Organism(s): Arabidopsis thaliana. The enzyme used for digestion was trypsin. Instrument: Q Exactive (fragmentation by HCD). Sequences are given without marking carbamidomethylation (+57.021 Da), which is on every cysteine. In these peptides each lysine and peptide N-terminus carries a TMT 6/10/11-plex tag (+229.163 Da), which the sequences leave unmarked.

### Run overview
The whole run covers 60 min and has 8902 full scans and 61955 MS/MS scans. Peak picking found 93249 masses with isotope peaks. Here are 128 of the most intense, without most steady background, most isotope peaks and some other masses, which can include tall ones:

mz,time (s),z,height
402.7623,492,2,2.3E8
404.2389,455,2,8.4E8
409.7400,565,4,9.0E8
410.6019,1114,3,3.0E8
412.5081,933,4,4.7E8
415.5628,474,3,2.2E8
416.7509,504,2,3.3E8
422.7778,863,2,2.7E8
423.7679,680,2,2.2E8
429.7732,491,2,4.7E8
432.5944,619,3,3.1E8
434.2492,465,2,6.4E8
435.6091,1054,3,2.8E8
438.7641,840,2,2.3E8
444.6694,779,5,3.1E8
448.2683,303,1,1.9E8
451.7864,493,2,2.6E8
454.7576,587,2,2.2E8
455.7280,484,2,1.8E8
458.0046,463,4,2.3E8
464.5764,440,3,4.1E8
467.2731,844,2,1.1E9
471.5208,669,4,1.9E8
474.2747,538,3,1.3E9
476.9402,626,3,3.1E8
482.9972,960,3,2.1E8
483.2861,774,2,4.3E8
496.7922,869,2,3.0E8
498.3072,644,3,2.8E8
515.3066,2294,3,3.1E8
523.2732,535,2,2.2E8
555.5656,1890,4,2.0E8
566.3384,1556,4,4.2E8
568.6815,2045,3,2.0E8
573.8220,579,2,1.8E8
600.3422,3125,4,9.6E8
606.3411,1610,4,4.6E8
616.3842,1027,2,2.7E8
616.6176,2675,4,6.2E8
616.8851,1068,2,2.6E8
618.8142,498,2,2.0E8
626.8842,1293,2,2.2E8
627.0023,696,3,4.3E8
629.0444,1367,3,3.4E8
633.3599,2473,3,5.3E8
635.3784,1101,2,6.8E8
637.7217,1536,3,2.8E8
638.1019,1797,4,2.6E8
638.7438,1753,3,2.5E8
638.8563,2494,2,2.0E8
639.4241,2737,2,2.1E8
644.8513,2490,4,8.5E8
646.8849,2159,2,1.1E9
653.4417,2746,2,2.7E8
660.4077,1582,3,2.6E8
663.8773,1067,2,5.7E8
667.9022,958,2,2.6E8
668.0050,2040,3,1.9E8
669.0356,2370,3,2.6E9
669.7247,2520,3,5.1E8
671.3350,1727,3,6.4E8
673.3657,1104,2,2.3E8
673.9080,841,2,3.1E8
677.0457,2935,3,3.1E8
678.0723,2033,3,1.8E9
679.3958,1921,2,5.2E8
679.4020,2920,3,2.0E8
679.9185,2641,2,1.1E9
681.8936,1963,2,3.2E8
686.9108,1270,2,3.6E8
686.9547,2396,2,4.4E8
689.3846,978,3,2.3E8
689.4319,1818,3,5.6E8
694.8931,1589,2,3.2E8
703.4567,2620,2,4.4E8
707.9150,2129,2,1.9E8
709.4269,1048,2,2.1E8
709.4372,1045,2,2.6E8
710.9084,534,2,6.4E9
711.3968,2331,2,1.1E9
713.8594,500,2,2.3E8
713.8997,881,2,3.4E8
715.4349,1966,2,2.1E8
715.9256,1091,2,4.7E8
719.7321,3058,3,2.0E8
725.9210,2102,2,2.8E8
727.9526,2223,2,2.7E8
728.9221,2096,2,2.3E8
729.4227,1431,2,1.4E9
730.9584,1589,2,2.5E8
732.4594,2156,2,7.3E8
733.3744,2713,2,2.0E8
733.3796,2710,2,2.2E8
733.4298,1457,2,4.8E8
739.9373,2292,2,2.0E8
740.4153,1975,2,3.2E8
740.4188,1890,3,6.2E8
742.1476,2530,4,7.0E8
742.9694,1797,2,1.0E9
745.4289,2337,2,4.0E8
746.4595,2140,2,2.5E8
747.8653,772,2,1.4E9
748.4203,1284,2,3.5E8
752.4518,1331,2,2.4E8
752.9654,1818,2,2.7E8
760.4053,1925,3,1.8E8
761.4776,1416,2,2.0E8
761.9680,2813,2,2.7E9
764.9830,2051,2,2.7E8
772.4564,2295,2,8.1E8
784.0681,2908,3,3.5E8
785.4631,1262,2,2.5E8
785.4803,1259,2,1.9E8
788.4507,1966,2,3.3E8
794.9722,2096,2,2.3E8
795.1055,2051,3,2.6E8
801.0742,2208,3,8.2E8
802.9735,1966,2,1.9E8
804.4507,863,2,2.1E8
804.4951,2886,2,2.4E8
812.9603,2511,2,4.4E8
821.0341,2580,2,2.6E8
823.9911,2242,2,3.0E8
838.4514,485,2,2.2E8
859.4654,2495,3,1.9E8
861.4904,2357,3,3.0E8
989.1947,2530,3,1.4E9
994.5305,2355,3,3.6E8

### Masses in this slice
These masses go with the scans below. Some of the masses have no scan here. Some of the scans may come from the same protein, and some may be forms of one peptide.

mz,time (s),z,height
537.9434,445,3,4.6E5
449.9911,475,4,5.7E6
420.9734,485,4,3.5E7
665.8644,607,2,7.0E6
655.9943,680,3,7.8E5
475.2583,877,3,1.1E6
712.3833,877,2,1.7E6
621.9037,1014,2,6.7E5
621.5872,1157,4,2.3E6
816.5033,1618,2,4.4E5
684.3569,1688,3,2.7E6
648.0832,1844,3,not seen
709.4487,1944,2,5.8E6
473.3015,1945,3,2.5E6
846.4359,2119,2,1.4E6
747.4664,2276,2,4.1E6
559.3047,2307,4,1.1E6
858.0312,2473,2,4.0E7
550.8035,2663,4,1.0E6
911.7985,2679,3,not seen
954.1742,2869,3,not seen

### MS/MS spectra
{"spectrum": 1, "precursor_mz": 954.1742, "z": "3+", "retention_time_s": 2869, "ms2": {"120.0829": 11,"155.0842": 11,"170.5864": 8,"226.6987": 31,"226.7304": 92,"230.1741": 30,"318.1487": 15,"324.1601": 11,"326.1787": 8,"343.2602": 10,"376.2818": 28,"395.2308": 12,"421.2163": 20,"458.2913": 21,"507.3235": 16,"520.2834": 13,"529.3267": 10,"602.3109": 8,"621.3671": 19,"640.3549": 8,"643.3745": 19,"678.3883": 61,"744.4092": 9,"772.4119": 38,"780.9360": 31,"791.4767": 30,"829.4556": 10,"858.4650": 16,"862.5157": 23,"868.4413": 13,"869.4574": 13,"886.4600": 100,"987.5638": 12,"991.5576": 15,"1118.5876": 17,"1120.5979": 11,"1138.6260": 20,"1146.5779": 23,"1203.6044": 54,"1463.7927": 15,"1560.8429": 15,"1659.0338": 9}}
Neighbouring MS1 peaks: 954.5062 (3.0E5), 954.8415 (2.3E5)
Ranking:
  LDANENPYGPPPEVFEALGNMK	very strong, 99%
Annotation: {"imm. F": 120.0829, "int. GP": 155.0842, "tag ion": 230.1741, "int. PYG": 318.1487, "int. PPE": 324.1601, "int. PEV": 326.1787, "b1": 343.2602, "y1": 376.2818, "int. PPPE": 421.2163, "b2": 458.2913, "y2": 507.3235, "int. PPPEV": 520.2834, "b3": 529.3267, "y3": 621.3671, "b4": 643.3745, "y4": 678.3883, "a5": 744.4092, "b5": 772.4119, "y12++": 780.9360, "y5": 791.4767, "y13++": 829.4556, "a6": 858.4650, "y6": 862.5157, "b6-H2O": 868.4413, "b6-H2O M+1": 869.4574, "b6": 886.4600, "y7": 991.5576, "a8": 1118.5876, "y8": 1138.6260, "b8": 1146.5779, "b9": 1203.6044, "y11": 1463.7927, "y12": 1560.8429}

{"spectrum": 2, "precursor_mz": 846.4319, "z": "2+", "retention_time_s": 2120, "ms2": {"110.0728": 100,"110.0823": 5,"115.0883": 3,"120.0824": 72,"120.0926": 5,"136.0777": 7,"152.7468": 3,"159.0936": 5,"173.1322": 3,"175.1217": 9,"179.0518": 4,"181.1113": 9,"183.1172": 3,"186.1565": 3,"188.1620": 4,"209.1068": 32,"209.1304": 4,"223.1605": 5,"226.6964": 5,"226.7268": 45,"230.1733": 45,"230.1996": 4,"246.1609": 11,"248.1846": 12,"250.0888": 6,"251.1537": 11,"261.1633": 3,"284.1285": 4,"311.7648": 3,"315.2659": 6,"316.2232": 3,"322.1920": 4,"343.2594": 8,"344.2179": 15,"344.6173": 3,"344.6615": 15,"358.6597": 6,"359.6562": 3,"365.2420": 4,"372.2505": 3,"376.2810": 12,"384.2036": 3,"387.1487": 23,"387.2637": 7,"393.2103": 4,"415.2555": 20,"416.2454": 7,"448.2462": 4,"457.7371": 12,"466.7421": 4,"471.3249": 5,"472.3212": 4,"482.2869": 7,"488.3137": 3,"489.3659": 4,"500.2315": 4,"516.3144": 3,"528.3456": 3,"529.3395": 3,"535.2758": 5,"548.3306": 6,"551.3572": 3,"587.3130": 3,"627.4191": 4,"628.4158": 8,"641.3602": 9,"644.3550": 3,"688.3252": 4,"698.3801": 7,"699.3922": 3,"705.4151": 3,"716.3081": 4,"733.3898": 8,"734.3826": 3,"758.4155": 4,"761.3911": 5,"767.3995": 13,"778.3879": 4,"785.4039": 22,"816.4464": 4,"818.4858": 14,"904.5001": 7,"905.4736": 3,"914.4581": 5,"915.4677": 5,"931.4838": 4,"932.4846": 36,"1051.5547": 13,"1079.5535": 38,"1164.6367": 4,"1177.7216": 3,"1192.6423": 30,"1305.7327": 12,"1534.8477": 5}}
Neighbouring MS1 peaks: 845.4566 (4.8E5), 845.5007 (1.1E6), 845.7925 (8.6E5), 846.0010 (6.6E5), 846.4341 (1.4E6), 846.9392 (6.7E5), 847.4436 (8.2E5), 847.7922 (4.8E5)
Ranking:
  NAPEGSFFLLHAC	very strong, 99%
Annotation: {"imm. H": 110.0728, "imm. F": 120.0824, "y1": 179.0518, "int. HA-CO": 181.1113, "int. HA": 209.1068, "int. LH-CO": 223.1605, "tag ion": 230.1733, "y2": 250.0888, "int. LH": 251.1537, "int. FL": 261.1633, "int. PEG": 284.1285, "a1": 316.2232, "int. LHA": 322.1920, "b1": 344.2179, "y3": 387.1487, "a2": 387.2637, "b2": 415.2555, "y4": 500.2315, "b4": 641.3602, "b5": 698.3801, "b5 M+1": 699.3922, "b6-H2O": 767.3995, "b6": 785.4039, "a7": 904.5001, "b7-H2O": 914.4581, "b7-NH3": 915.4677, "b7": 932.4846, "a8": 1051.5547, "b8": 1079.5535, "a9": 1164.6367, "b9": 1192.6423, "b10": 1305.7327}

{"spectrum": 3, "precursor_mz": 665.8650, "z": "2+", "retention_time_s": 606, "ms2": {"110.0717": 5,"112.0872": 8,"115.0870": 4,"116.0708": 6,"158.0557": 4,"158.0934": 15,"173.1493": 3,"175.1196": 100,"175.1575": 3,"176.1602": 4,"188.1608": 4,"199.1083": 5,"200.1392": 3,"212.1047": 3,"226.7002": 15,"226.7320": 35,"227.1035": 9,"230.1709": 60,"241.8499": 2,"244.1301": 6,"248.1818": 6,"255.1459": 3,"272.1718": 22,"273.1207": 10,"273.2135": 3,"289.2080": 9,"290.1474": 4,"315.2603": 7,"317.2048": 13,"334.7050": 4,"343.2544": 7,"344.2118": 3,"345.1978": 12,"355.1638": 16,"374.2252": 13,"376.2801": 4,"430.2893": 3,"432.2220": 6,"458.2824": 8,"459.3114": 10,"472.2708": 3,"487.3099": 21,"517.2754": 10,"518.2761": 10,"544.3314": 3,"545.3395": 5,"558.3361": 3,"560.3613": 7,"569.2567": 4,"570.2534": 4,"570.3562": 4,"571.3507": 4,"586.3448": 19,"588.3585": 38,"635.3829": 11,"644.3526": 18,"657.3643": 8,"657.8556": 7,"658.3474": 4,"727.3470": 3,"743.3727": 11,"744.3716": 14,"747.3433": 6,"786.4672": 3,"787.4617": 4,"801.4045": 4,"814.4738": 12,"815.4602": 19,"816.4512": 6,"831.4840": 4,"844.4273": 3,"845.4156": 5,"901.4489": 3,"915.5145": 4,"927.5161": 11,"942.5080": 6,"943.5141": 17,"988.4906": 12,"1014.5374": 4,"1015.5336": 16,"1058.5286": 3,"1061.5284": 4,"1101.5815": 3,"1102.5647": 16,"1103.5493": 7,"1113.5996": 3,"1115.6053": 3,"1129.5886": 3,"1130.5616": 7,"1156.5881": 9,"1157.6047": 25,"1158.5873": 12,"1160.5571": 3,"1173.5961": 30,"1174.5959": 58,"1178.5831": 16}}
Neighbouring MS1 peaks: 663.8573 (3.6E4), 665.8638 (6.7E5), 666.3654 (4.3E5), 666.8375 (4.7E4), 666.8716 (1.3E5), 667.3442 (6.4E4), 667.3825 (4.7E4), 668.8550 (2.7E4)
Ranking:
  SGLTPEQVDR	strong, 90%
Annotation: {"imm. R-NH3": 112.0872, "y1-NH3": 158.0934, "y1": 175.1196, "tag ion": 230.1709, "y2-NH3": 273.1207, "a1": 289.2080, "y2": 290.1474, "b1": 317.2048, "int. PEQ": 355.1638, "b2": 374.2252, "a3": 459.3114, "b3": 487.3099, "y4": 517.2754, "a4": 560.3613, "int. PEQVD": 569.2567, "b4": 588.3585, "y6": 743.3727, "y7": 844.4273, "b7": 942.5080, "y9": 1014.5374}

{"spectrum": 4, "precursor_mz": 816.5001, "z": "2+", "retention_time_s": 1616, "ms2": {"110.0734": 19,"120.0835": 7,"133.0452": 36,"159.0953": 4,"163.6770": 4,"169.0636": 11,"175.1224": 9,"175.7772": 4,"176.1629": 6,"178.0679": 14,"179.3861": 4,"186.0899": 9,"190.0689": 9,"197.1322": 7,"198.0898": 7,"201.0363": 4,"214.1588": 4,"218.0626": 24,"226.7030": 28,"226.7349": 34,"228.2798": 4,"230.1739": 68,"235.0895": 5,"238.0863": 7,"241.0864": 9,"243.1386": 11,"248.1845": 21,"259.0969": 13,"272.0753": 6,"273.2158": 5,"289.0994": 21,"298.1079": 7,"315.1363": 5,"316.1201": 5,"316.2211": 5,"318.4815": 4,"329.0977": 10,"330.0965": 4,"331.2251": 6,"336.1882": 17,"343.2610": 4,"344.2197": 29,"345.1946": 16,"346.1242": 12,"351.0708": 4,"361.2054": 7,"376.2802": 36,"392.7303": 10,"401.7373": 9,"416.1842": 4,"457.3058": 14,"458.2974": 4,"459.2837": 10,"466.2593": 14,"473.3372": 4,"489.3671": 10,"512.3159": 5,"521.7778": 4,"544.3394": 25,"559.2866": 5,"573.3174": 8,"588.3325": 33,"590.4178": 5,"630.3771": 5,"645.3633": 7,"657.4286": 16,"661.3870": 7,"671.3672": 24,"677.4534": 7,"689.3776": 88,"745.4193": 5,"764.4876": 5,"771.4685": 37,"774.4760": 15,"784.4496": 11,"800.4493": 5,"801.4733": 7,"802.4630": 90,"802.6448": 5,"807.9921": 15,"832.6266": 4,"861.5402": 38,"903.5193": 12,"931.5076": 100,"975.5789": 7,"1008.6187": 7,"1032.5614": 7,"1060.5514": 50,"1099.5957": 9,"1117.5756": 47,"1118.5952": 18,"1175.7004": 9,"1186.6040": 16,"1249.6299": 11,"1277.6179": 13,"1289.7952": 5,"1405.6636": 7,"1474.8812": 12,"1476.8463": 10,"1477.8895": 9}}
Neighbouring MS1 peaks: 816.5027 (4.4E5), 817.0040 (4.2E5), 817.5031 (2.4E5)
Ranking:
  NLSLNPSSTLK	very strong, 99%
Annotation: {"tag ion": 230.1739, "a1": 316.2211, "b1": 344.2197, "y1": 376.2802, "b2": 457.3058, "y2": 489.3671, "b3": 544.3394, "y3": 590.4178, "b4": 657.4286, "y4": 677.4534, "y5": 764.4876, "b5": 771.4685, "precursor-NH3++": 807.9921, "y6": 861.5402, "y7": 975.5789, "y9": 1175.7004}

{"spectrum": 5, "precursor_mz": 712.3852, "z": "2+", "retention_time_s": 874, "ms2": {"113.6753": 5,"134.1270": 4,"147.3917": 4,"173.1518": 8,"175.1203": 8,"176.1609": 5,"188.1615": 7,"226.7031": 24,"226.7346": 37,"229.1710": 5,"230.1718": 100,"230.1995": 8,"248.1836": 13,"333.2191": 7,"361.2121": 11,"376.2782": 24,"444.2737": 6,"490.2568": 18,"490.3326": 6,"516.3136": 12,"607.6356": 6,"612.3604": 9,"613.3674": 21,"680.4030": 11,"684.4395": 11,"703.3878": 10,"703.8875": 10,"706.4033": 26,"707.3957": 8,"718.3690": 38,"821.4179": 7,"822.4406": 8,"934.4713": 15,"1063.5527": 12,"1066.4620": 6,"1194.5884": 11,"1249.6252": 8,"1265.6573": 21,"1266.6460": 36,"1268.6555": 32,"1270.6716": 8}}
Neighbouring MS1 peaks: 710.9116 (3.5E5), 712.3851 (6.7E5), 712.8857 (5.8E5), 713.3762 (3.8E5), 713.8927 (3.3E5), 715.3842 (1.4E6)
Ranking:
  MELDSENK	very strong, 99%
Annotation: {"tag ion": 230.1718, "a1": 333.2191, "b1": 361.2121, "y1": 376.2782, "b2": 490.2568, "precursor-H2O++": 703.3878, "precursor-H2O++ M+1": 703.8875, "y4": 706.4033, "y4 M+1": 707.3957, "b4": 718.3690, "y5": 821.4179, "y7": 1063.5527}

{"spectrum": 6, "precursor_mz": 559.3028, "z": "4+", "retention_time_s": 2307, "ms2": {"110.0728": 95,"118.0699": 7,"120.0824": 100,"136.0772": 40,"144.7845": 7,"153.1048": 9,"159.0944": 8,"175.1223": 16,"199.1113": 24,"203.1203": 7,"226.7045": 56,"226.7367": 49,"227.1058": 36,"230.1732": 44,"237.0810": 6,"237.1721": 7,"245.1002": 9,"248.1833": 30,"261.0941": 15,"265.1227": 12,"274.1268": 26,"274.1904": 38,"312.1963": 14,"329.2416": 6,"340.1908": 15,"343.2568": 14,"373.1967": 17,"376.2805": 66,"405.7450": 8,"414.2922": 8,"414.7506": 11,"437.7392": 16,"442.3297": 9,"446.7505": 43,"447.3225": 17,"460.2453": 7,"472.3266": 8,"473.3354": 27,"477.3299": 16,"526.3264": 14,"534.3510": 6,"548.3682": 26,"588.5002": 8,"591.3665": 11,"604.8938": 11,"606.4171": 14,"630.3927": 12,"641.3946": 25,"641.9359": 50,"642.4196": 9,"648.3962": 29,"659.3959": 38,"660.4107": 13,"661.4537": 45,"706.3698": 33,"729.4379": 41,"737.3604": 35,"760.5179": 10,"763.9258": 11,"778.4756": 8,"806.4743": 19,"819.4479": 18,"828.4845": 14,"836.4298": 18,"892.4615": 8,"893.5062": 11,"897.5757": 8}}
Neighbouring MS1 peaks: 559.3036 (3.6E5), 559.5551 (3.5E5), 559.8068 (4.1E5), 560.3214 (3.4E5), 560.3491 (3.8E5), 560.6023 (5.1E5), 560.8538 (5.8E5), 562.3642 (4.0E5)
Ranking:
  LAGSTFMEYLPM(+15.99)GGSAK	strong, 90%
  LAGSTFM(+15.99)EYLPMGGSAK	very weak, 5%
Annotation for the leading candidate: {"imm. F": 120.0824, "imm. Y": 136.0772, "tag ion": 230.1732, "b1": 343.2568, "y1": 376.2805, "b2": 414.2922, "y7-CH4SO++": 414.7506, "y7-H2O++": 437.7392, "y7++": 446.7505, "y2": 447.3225, "y3": 534.3510, "y4": 591.3665, "y5-H2O": 630.3927, "b5-H2O": 641.3946, "y5": 648.3962, "b5": 659.3959, "b5 M+1": 660.4107, "y11-NH3++": 706.3698, "a6": 778.4756, "b6": 806.4743, "y7-CH4SO": 828.4845, "y7": 892.4615}

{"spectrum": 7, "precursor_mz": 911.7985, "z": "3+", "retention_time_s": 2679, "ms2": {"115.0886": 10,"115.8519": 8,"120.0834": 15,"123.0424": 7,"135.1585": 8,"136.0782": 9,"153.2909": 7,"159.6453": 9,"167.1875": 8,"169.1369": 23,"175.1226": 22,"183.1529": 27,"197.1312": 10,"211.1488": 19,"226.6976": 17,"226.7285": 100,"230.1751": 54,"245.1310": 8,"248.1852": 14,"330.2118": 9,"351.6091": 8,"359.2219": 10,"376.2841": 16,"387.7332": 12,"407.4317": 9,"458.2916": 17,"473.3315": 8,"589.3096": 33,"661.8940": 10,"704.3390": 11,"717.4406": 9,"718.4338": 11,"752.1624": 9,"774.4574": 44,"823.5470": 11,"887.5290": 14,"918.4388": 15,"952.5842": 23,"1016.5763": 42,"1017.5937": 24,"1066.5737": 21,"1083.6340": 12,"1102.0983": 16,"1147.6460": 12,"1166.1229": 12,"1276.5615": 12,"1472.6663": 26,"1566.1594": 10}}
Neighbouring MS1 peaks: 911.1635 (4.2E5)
Ranking:
  M(+15.99)IGLGGLEMIPVGEGDVDDGELDR picked at isotope +1	strong, 90%
Annotation: {"y1": 175.1226, "tag ion": 230.1751, "y5": 589.3096, "y6": 704.3390, "b5": 717.4406, "b5 M+1": 718.4338, "b6": 774.4574, "b7-CH4SO": 823.5470, "b7": 887.5290, "y8": 918.4388, "b8-CH4SO": 952.5842, "b8": 1016.5763, "b8 M+1": 1017.5937, "b9-CH4SO": 1083.6340, "b9": 1147.6460, "y12": 1276.5615, "y14": 1472.6663}

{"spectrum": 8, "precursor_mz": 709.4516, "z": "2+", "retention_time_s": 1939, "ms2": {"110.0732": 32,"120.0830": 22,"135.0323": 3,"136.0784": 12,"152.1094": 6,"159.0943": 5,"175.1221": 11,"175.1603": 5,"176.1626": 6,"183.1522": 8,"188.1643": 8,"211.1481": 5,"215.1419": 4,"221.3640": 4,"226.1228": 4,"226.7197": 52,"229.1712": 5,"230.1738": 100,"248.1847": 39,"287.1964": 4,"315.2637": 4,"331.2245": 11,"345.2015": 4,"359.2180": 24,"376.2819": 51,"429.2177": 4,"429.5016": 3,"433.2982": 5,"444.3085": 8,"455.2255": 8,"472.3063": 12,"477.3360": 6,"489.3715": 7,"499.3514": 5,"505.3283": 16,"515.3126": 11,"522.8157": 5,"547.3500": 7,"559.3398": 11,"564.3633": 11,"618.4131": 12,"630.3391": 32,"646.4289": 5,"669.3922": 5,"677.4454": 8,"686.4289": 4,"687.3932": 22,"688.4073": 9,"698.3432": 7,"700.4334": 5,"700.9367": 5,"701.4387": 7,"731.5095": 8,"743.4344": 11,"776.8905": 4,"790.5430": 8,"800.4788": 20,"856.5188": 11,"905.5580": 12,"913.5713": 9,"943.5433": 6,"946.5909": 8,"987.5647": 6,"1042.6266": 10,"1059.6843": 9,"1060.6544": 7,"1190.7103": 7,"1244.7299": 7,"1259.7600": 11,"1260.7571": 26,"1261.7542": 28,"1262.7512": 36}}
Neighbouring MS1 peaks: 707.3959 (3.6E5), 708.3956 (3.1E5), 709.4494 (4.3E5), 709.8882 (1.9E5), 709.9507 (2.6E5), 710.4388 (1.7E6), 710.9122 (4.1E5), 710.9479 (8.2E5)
Ranking:
  ELSQLLEK	very strong, 99%
Annotation: {"tag ion": 230.1738, "a1": 331.2245, "b1": 359.2180, "y1": 376.2819, "a2": 444.3085, "b2": 472.3063, "y2": 505.3283, "b3": 559.3398, "y3": 618.4131, "b4-H2O": 669.3922, "b4": 687.3932, "b4 M+1": 688.4073, "precursor-H2O++": 700.4334, "precursor-NH3++": 700.9367, "precursor-NH3++ M+1": 701.4387, "y4": 731.5095, "b5": 800.4788, "b6": 913.5713, "y6": 946.5909, "b7": 1042.6266, "y7": 1059.6843}

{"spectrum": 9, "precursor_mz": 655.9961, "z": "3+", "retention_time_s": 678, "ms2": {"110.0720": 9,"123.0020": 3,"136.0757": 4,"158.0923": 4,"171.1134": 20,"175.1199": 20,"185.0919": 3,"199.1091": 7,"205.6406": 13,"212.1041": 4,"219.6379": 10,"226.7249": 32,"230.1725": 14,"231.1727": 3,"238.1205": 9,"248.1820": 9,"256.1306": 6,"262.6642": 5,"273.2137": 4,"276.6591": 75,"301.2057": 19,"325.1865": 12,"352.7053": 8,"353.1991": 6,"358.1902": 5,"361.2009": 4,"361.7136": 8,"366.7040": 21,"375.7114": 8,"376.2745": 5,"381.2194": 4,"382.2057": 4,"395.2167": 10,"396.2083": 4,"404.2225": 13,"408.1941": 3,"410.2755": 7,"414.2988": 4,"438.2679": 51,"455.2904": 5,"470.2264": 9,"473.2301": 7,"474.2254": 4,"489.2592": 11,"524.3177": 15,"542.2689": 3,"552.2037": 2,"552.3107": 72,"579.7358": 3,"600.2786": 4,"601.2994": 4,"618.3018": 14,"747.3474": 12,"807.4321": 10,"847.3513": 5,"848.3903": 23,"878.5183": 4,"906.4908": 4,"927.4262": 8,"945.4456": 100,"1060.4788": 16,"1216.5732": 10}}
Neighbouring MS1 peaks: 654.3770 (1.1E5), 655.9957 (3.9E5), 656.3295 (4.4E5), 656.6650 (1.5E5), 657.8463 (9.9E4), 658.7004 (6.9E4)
Ranking:
  AHNPTGVDPTEEQWR	strong, 90%
Annotation: {"imm. H": 110.0720, "y1-NH3": 158.0923, "int. PT-CO": 171.1134, "y1": 175.1199, "int. PT": 199.1091, "int. NP": 212.1041, "b2++": 219.6379, "tag ion": 230.1725, "tag ion M+1": 231.1727, "int. PTG-H2O": 238.1205, "int. PTG": 256.1306, "a1": 273.2137, "b3++": 276.6591, "b1": 301.2057, "b4++": 325.1865, "y2": 361.2009, "b5-H2O++": 366.7040, "b5++": 375.7114, "b6-H2O++": 395.2167, "b6++": 404.2225, "a2": 410.2755, "b2": 438.2679, "int. PTGVD": 470.2264, "y7++": 473.2301, "y3": 489.2592, "a3": 524.3177, "b3": 552.3107, "y4": 618.3018, "y5": 747.3474, "b6": 807.4321, "y6": 848.3903, "a7": 878.5183, "b7": 906.4908, "y7-H2O": 927.4262, "y7": 945.4456, "y8": 1060.4788, "y10": 1216.5732}

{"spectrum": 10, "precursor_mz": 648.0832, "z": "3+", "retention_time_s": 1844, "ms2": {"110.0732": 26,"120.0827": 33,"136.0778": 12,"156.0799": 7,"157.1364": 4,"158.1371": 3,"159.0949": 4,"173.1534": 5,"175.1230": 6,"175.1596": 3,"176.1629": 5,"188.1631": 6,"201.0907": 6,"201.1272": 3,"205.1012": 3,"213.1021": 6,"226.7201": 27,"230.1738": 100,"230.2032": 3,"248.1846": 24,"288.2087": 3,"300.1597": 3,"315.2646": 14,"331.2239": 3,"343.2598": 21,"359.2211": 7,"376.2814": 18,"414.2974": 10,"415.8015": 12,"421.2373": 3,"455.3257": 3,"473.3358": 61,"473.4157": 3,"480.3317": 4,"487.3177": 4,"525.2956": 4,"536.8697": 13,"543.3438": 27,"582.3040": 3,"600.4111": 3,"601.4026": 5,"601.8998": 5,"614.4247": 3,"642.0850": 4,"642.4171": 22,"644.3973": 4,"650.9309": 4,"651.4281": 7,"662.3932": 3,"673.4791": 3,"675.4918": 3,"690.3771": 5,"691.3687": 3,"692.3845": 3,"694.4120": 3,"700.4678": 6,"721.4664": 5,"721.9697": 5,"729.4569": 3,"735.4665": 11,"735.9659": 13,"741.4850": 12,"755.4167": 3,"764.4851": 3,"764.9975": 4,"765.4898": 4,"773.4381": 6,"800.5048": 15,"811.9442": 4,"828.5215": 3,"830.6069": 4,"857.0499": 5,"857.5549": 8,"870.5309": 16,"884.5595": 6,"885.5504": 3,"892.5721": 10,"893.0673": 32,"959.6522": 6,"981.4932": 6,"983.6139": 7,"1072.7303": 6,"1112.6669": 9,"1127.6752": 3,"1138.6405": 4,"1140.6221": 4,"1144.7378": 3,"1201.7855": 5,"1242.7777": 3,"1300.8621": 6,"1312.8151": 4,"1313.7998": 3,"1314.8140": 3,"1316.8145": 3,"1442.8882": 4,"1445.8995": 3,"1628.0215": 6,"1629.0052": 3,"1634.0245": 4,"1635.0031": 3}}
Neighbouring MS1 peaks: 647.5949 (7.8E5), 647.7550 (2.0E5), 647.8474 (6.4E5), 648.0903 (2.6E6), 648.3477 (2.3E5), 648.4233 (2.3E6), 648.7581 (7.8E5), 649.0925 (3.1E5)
Ranking:
  IAEVVELEKPK	very strong, 99%
Annotation: {"tag ion": 230.1738, "int. AEV": 300.1597, "a1": 315.2646, "b1": 343.2598, "y1": 376.2814, "b2": 414.2974, "y3++": 415.8015, "y2-H2O": 455.3257, "y2": 473.3358, "y4++": 480.3317, "y5++": 536.8697, "b3": 543.3438, "int. LEK": 600.4111, "y6++": 601.4026, "y6++ M+1": 601.8998, "a4": 614.4247, "precursor-H2O+++": 642.0850, "b4": 642.4171, "y7++": 650.9309, "y8++": 700.4678, "int. ELEK": 729.4569, "b9++": 735.4665, "b9++ M+1": 735.9659, "b5": 741.4850, "y9++": 764.9975, "y9++ M+1": 765.4898, "y10++": 800.5048, "y3": 830.6069, "b6": 870.5309, "y4": 959.6522, "b7": 983.6139, "y5": 1072.7303, "b8": 1112.6669, "y6": 1201.7855, "y7": 1300.8621}

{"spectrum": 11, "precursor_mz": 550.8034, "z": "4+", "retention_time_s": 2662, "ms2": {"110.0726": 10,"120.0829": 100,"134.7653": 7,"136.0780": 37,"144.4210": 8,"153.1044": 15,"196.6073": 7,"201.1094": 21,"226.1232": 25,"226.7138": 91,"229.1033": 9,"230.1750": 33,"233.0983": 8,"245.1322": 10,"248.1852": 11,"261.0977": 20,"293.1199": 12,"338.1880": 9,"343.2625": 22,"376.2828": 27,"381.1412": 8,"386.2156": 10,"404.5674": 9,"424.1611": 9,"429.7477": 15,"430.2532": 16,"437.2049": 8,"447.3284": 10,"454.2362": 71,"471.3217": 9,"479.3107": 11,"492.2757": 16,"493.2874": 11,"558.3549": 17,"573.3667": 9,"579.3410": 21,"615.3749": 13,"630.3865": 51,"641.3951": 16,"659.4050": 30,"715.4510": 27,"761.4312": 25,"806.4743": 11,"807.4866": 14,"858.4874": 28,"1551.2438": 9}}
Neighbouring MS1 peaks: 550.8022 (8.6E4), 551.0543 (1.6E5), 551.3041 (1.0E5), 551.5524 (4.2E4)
Compared with scan 6, this peptide measures about 34.00 Da lighter. Shared peaks include scan 6's b1, b5, b6 and y1. Moved by the same mass, divided by the ion's charge: that scan's y7++ to 429.7477.
Ranking:
  LAGSTFMEYLPMGGS(-18.01)AK	strong, 85%
Annotation: {"imm. F": 120.0829, "imm. Y": 136.0780, "int. PM-CO": 201.1094, "int. PM": 229.1033, "tag ion": 230.1750, "int. ME-CO": 233.0983, "int. ME": 261.0977, "int. EY": 293.1199, "b1": 343.2625, "y1": 376.2828, "int. MEY": 424.1611, "y7++": 429.7477, "y7++ M+1": 430.2532, "b3": 471.3217, "b4": 558.3549, "y4": 573.3667, "y5": 630.3865, "b5-H2O": 641.3951, "b5": 659.4050, "y6": 761.4312, "b6": 806.4743, "y7": 858.4874}

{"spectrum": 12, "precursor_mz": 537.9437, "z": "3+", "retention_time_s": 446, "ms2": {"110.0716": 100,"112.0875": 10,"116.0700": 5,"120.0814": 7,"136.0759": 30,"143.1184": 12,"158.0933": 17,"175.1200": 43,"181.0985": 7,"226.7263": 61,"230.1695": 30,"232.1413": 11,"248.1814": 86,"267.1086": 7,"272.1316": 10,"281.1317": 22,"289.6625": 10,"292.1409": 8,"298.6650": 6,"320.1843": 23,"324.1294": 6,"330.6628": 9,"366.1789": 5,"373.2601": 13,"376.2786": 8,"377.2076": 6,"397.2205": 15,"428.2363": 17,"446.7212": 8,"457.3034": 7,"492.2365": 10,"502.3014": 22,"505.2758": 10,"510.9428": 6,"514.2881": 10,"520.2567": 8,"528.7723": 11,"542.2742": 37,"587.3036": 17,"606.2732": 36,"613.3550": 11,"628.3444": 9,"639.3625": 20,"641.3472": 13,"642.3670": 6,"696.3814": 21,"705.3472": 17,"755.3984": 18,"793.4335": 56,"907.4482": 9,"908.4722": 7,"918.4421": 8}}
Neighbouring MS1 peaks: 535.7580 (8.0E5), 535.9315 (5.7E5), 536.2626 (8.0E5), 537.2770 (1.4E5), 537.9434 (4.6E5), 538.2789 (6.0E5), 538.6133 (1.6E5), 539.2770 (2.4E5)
Ranking:
  M(+15.99)DNVNPGHEVVR	strong, 90%
Annotation: {"imm. H": 110.0716, "imm. R-NH3": 112.0875, "y1-NH3": 158.0933, "y1": 175.1200, "tag ion": 230.1695, "int. HE": 267.1086, "int. PGH": 292.1409, "y5++": 320.1843, "int. GHE": 324.1294, "int. HEV": 366.1789, "y3": 373.2601, "b1": 377.2076, "y7++": 397.2205, "b2-CH4SO": 428.2363, "b2": 492.2365, "y4": 502.3014, "int. PGHEV": 520.2567, "b3-CH4SO": 542.2742, "b3": 606.2732, "y5": 639.3625, "b4-CH4SO": 641.3472, "y6": 696.3814, "b4": 705.3472, "b5-CH4SO": 755.3984, "y7": 793.4335}

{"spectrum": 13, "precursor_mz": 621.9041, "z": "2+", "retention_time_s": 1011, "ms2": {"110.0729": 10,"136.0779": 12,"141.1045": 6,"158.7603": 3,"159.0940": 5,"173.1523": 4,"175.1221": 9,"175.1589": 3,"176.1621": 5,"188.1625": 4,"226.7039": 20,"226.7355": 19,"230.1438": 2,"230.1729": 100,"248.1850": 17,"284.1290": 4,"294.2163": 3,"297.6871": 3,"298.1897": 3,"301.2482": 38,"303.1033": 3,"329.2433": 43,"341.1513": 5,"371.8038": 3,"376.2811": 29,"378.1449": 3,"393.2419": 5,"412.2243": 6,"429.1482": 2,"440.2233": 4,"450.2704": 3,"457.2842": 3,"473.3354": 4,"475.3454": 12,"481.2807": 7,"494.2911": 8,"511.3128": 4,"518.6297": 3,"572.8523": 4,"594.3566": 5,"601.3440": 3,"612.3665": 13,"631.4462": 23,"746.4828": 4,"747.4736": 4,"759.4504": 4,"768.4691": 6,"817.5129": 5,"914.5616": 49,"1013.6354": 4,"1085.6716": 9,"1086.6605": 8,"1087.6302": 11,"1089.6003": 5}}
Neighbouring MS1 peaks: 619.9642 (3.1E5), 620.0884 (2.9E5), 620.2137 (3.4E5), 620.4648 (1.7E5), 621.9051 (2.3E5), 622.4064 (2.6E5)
Ranking:
  VPADGVVK	strong, 95%
Annotation: {"tag ion": 230.1729, "int. PAD": 284.1290, "a1": 301.2482, "b1": 329.2433, "int. PADG": 341.1513, "y1": 376.2811, "int. PADGV": 440.2233, "y2": 475.3454, "b4-H2O": 594.3566, "b4": 612.3665, "y4": 631.4462, "y5": 746.4828, "y5 M+1": 747.4736, "b6": 768.4691, "y6": 817.5129, "y7": 914.5616}

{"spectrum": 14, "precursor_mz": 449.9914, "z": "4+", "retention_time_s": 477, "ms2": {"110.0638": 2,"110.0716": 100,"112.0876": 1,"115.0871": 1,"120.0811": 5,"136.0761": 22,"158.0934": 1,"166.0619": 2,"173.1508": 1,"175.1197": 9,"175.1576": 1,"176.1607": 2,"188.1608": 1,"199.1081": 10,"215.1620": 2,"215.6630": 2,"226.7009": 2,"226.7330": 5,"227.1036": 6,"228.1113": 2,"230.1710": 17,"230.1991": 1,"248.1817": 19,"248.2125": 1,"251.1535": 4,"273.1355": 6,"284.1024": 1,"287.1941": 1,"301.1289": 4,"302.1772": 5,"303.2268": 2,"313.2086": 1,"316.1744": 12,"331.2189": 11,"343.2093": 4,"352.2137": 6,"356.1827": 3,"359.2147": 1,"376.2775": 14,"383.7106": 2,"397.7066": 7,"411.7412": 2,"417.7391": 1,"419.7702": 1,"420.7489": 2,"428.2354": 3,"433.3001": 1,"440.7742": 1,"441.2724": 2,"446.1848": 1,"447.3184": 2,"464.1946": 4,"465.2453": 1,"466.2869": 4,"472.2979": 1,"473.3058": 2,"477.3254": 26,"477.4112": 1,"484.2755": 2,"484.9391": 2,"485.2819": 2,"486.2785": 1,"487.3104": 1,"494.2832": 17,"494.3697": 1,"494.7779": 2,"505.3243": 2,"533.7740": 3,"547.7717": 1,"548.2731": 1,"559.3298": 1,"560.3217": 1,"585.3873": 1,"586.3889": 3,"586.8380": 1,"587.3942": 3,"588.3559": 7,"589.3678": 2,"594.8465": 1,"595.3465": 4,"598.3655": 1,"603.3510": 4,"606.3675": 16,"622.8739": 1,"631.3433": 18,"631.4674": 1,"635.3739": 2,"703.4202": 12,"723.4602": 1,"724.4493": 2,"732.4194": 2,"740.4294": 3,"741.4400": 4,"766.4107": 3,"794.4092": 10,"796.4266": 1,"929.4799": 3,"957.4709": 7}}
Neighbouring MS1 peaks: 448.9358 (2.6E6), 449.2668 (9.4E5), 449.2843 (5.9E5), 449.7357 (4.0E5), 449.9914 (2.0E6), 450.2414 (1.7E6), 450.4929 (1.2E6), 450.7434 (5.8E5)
Ranking:
  TYHYYHPETK	strong, 90%
Annotation: {"imm. H": 110.0716, "imm. Y": 136.0761, "int. PE-CO": 199.1081, "int. PE": 227.1036, "int. PE M+1": 228.1113, "tag ion": 230.1710, "int. YH-CO": 273.1355, "int. YH": 301.1289, "a1": 303.2268, "b3++": 316.1744, "b1": 331.2189, "y4-H2O++": 343.2093, "y4++": 352.2137, "y1": 376.2775, "b4++": 397.7066, "y5-H2O++": 411.7412, "y5++": 420.7489, "int. YHY": 464.1946, "a2": 466.2869, "y2": 477.3254, "b2": 494.2832, "b6++": 547.7717, "b6++ M+1": 548.2731, "y3-H2O": 588.3559, "y3-H2O M+1": 589.3678, "a3": 603.3510, "y3": 606.3675, "b3": 631.3433, "y4": 703.4202, "a4": 766.4107, "b4": 794.4092, "a5": 929.4799, "b5": 957.4709}

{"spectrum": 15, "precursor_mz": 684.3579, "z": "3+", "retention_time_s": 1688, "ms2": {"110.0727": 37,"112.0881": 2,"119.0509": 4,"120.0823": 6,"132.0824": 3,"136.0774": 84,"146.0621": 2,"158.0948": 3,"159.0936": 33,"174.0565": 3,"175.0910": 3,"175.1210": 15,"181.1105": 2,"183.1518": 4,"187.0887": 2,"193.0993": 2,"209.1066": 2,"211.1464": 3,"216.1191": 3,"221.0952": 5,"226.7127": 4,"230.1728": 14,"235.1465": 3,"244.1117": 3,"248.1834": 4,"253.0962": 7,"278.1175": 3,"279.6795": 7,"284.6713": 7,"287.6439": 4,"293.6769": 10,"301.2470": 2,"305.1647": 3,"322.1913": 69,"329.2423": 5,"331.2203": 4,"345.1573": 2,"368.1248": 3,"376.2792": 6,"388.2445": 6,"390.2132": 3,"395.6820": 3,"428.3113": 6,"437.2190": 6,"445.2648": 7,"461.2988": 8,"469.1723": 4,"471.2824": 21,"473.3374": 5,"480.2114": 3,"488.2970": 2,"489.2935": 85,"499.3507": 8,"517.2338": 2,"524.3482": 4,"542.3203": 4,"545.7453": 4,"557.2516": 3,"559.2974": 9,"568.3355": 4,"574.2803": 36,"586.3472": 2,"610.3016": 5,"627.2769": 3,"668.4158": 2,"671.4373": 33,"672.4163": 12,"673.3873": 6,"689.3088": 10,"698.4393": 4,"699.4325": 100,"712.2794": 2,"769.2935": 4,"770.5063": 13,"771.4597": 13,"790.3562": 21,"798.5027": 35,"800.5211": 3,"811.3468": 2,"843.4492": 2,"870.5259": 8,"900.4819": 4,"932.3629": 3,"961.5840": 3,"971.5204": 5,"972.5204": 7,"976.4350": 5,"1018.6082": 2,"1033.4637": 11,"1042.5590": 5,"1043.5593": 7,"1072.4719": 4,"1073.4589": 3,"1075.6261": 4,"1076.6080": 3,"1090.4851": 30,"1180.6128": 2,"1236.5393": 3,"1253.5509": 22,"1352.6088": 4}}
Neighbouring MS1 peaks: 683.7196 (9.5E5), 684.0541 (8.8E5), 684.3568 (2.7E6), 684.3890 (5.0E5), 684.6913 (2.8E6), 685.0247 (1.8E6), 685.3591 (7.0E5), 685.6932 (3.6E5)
Ranking:
  TGTPLVYGGWTDHDFR	very strong, 99%
Annotation: {"imm. H": 110.0727, "imm. R-NH3": 112.0881, "imm. F": 120.0823, "imm. Y": 136.0774, "y1-NH3": 158.0948, "imm. W": 159.0936, "y1": 175.1210, "int. PL-CO": 183.1518, "int. YG-CO": 193.0993, "int. PL": 211.1464, "int. GW-CO": 216.1191, "int. YG": 221.0952, "tag ion": 230.1728, "int. GW": 244.1117, "int. DH": 253.0962, "int. YGG": 278.1175, "y4++": 287.6439, "y2-NH3": 305.1647, "y2": 322.1913, "b1": 331.2203, "y5++": 345.1573, "int. DHD": 368.1248, "b2": 388.2445, "y6++": 395.6820, "y3": 437.2190, "a3": 461.2988, "int. TDHD": 469.1723, "b3-H2O": 471.2824, "y7-NH3++": 480.2114, "b3": 489.2935, "y8++": 517.2338, "y9++": 545.7453, "y4-NH3": 557.2516, "b4-H2O": 568.3355, "y4": 574.2803, "b4": 586.3472, "y10++": 627.2769, "a5": 671.4373, "y5": 689.3088, "b5": 699.4325, "a6": 770.5063, "y6": 790.3562, "b6": 798.5027, "y7": 976.4350, "y8": 1033.4637, "y9-H2O": 1072.4719, "y9-NH3": 1073.4589, "y9": 1090.4851, "y10": 1253.5509, "y11": 1352.6088}

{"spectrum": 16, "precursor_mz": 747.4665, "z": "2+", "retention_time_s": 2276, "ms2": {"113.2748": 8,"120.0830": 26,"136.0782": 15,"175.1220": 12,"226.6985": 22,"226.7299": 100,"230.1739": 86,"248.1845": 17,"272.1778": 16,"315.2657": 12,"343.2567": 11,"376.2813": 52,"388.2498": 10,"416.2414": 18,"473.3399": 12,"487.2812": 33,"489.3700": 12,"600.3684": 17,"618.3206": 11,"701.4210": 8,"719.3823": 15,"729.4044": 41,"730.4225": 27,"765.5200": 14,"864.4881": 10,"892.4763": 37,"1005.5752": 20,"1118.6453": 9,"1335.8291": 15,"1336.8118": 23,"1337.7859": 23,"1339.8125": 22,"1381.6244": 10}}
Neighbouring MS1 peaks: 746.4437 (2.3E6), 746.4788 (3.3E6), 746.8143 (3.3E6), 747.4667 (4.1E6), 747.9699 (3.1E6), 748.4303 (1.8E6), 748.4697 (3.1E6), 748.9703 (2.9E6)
Ranking:
  GEALEYLLK	very strong, 99%
Annotation: {"imm. Y": 136.0782, "tag ion": 230.1739, "y1": 376.2813, "a2": 388.2498, "b2": 416.2414, "b3": 487.2812, "y2": 489.3700, "b4": 600.3684, "a5": 701.4210, "b5": 729.4044, "y4": 765.5200, "a6": 864.4881, "b6": 892.4763, "b7": 1005.5752, "b8": 1118.6453}

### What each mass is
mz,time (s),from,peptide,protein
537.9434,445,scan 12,M(+15.99)DNVNPGHEVVR,SPP3B
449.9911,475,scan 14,TYHYYHPETK,ASP1
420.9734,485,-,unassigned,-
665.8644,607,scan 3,SGLTPEQVDR,ASP1
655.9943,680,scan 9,AHNPTGVDPTEEQWR,ASP1
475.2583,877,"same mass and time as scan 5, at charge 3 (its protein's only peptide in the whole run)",MELDSENK,CYP51G1 (rests on one peptide)
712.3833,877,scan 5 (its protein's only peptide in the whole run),MELDSENK,CYP51G1 (rests on one peptide)
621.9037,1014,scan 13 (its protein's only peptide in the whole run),VPADGVVK,PAA1 (rests on one peptide)
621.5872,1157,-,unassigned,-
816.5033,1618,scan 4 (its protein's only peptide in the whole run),NLSLNPSSTLK,TYW1 (rests on one peptide)
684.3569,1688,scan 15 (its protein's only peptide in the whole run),TGTPLVYGGWTDHDFR,At1g78820 (rests on one peptide)
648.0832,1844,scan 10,IAEVVELEKPK,HISN6A
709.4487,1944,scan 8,ELSQLLEK,SPP3B
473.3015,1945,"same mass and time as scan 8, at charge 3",ELSQLLEK,SPP3B
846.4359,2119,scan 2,NAPEGSFFLLHAC,ASP1
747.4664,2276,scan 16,GEALEYLLK,SPP3B
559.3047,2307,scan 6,LAGSTFMEYLPM(+15.99)GGSAK (site uncertain),ASP1
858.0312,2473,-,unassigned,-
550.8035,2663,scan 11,LAGSTFMEYLPMGGS(-18.01)AK,ASP1
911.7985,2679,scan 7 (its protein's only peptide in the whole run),M(+15.99)IGLGGLEMIPVGEGDVDDGELDR picked at isotope +1,TYW1 (rests on one peptide)
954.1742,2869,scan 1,LDANENPYGPPPEVFEALGNMK,HISN6A

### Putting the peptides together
- Scans 1 and 10: 2 peptides of Histidinol-phosphate aminotransferase 1, chloroplastic (HISN6A, B9DHD3). These scans cover residues 94-115 and 204-214 of its 417 residues.
- Scans 2, 3, 6, 9, 11 and 14: 5 peptides of Aspartate aminotransferase, mitochondrial (ASP1, P46643). These scans cover residues 87-103, 176-185, 198-225 and 382-391 of its 430 residues.
- Scans 4 and 7: 2 peptides of S-adenosyl-L-methionine-dependent tRNA 4-demethylwyosine synthase (TYW1, Q8RXN5). These scans cover residues 36-46 and 165-188 of its 647 residues.
- Scans 8, 12 and 16: 3 peptides of Probable sucrose-phosphatase 3b (SPP3B, Q93XN8). These scans cover residues 146-153, 178-186 and 279-290 of its 423 residues.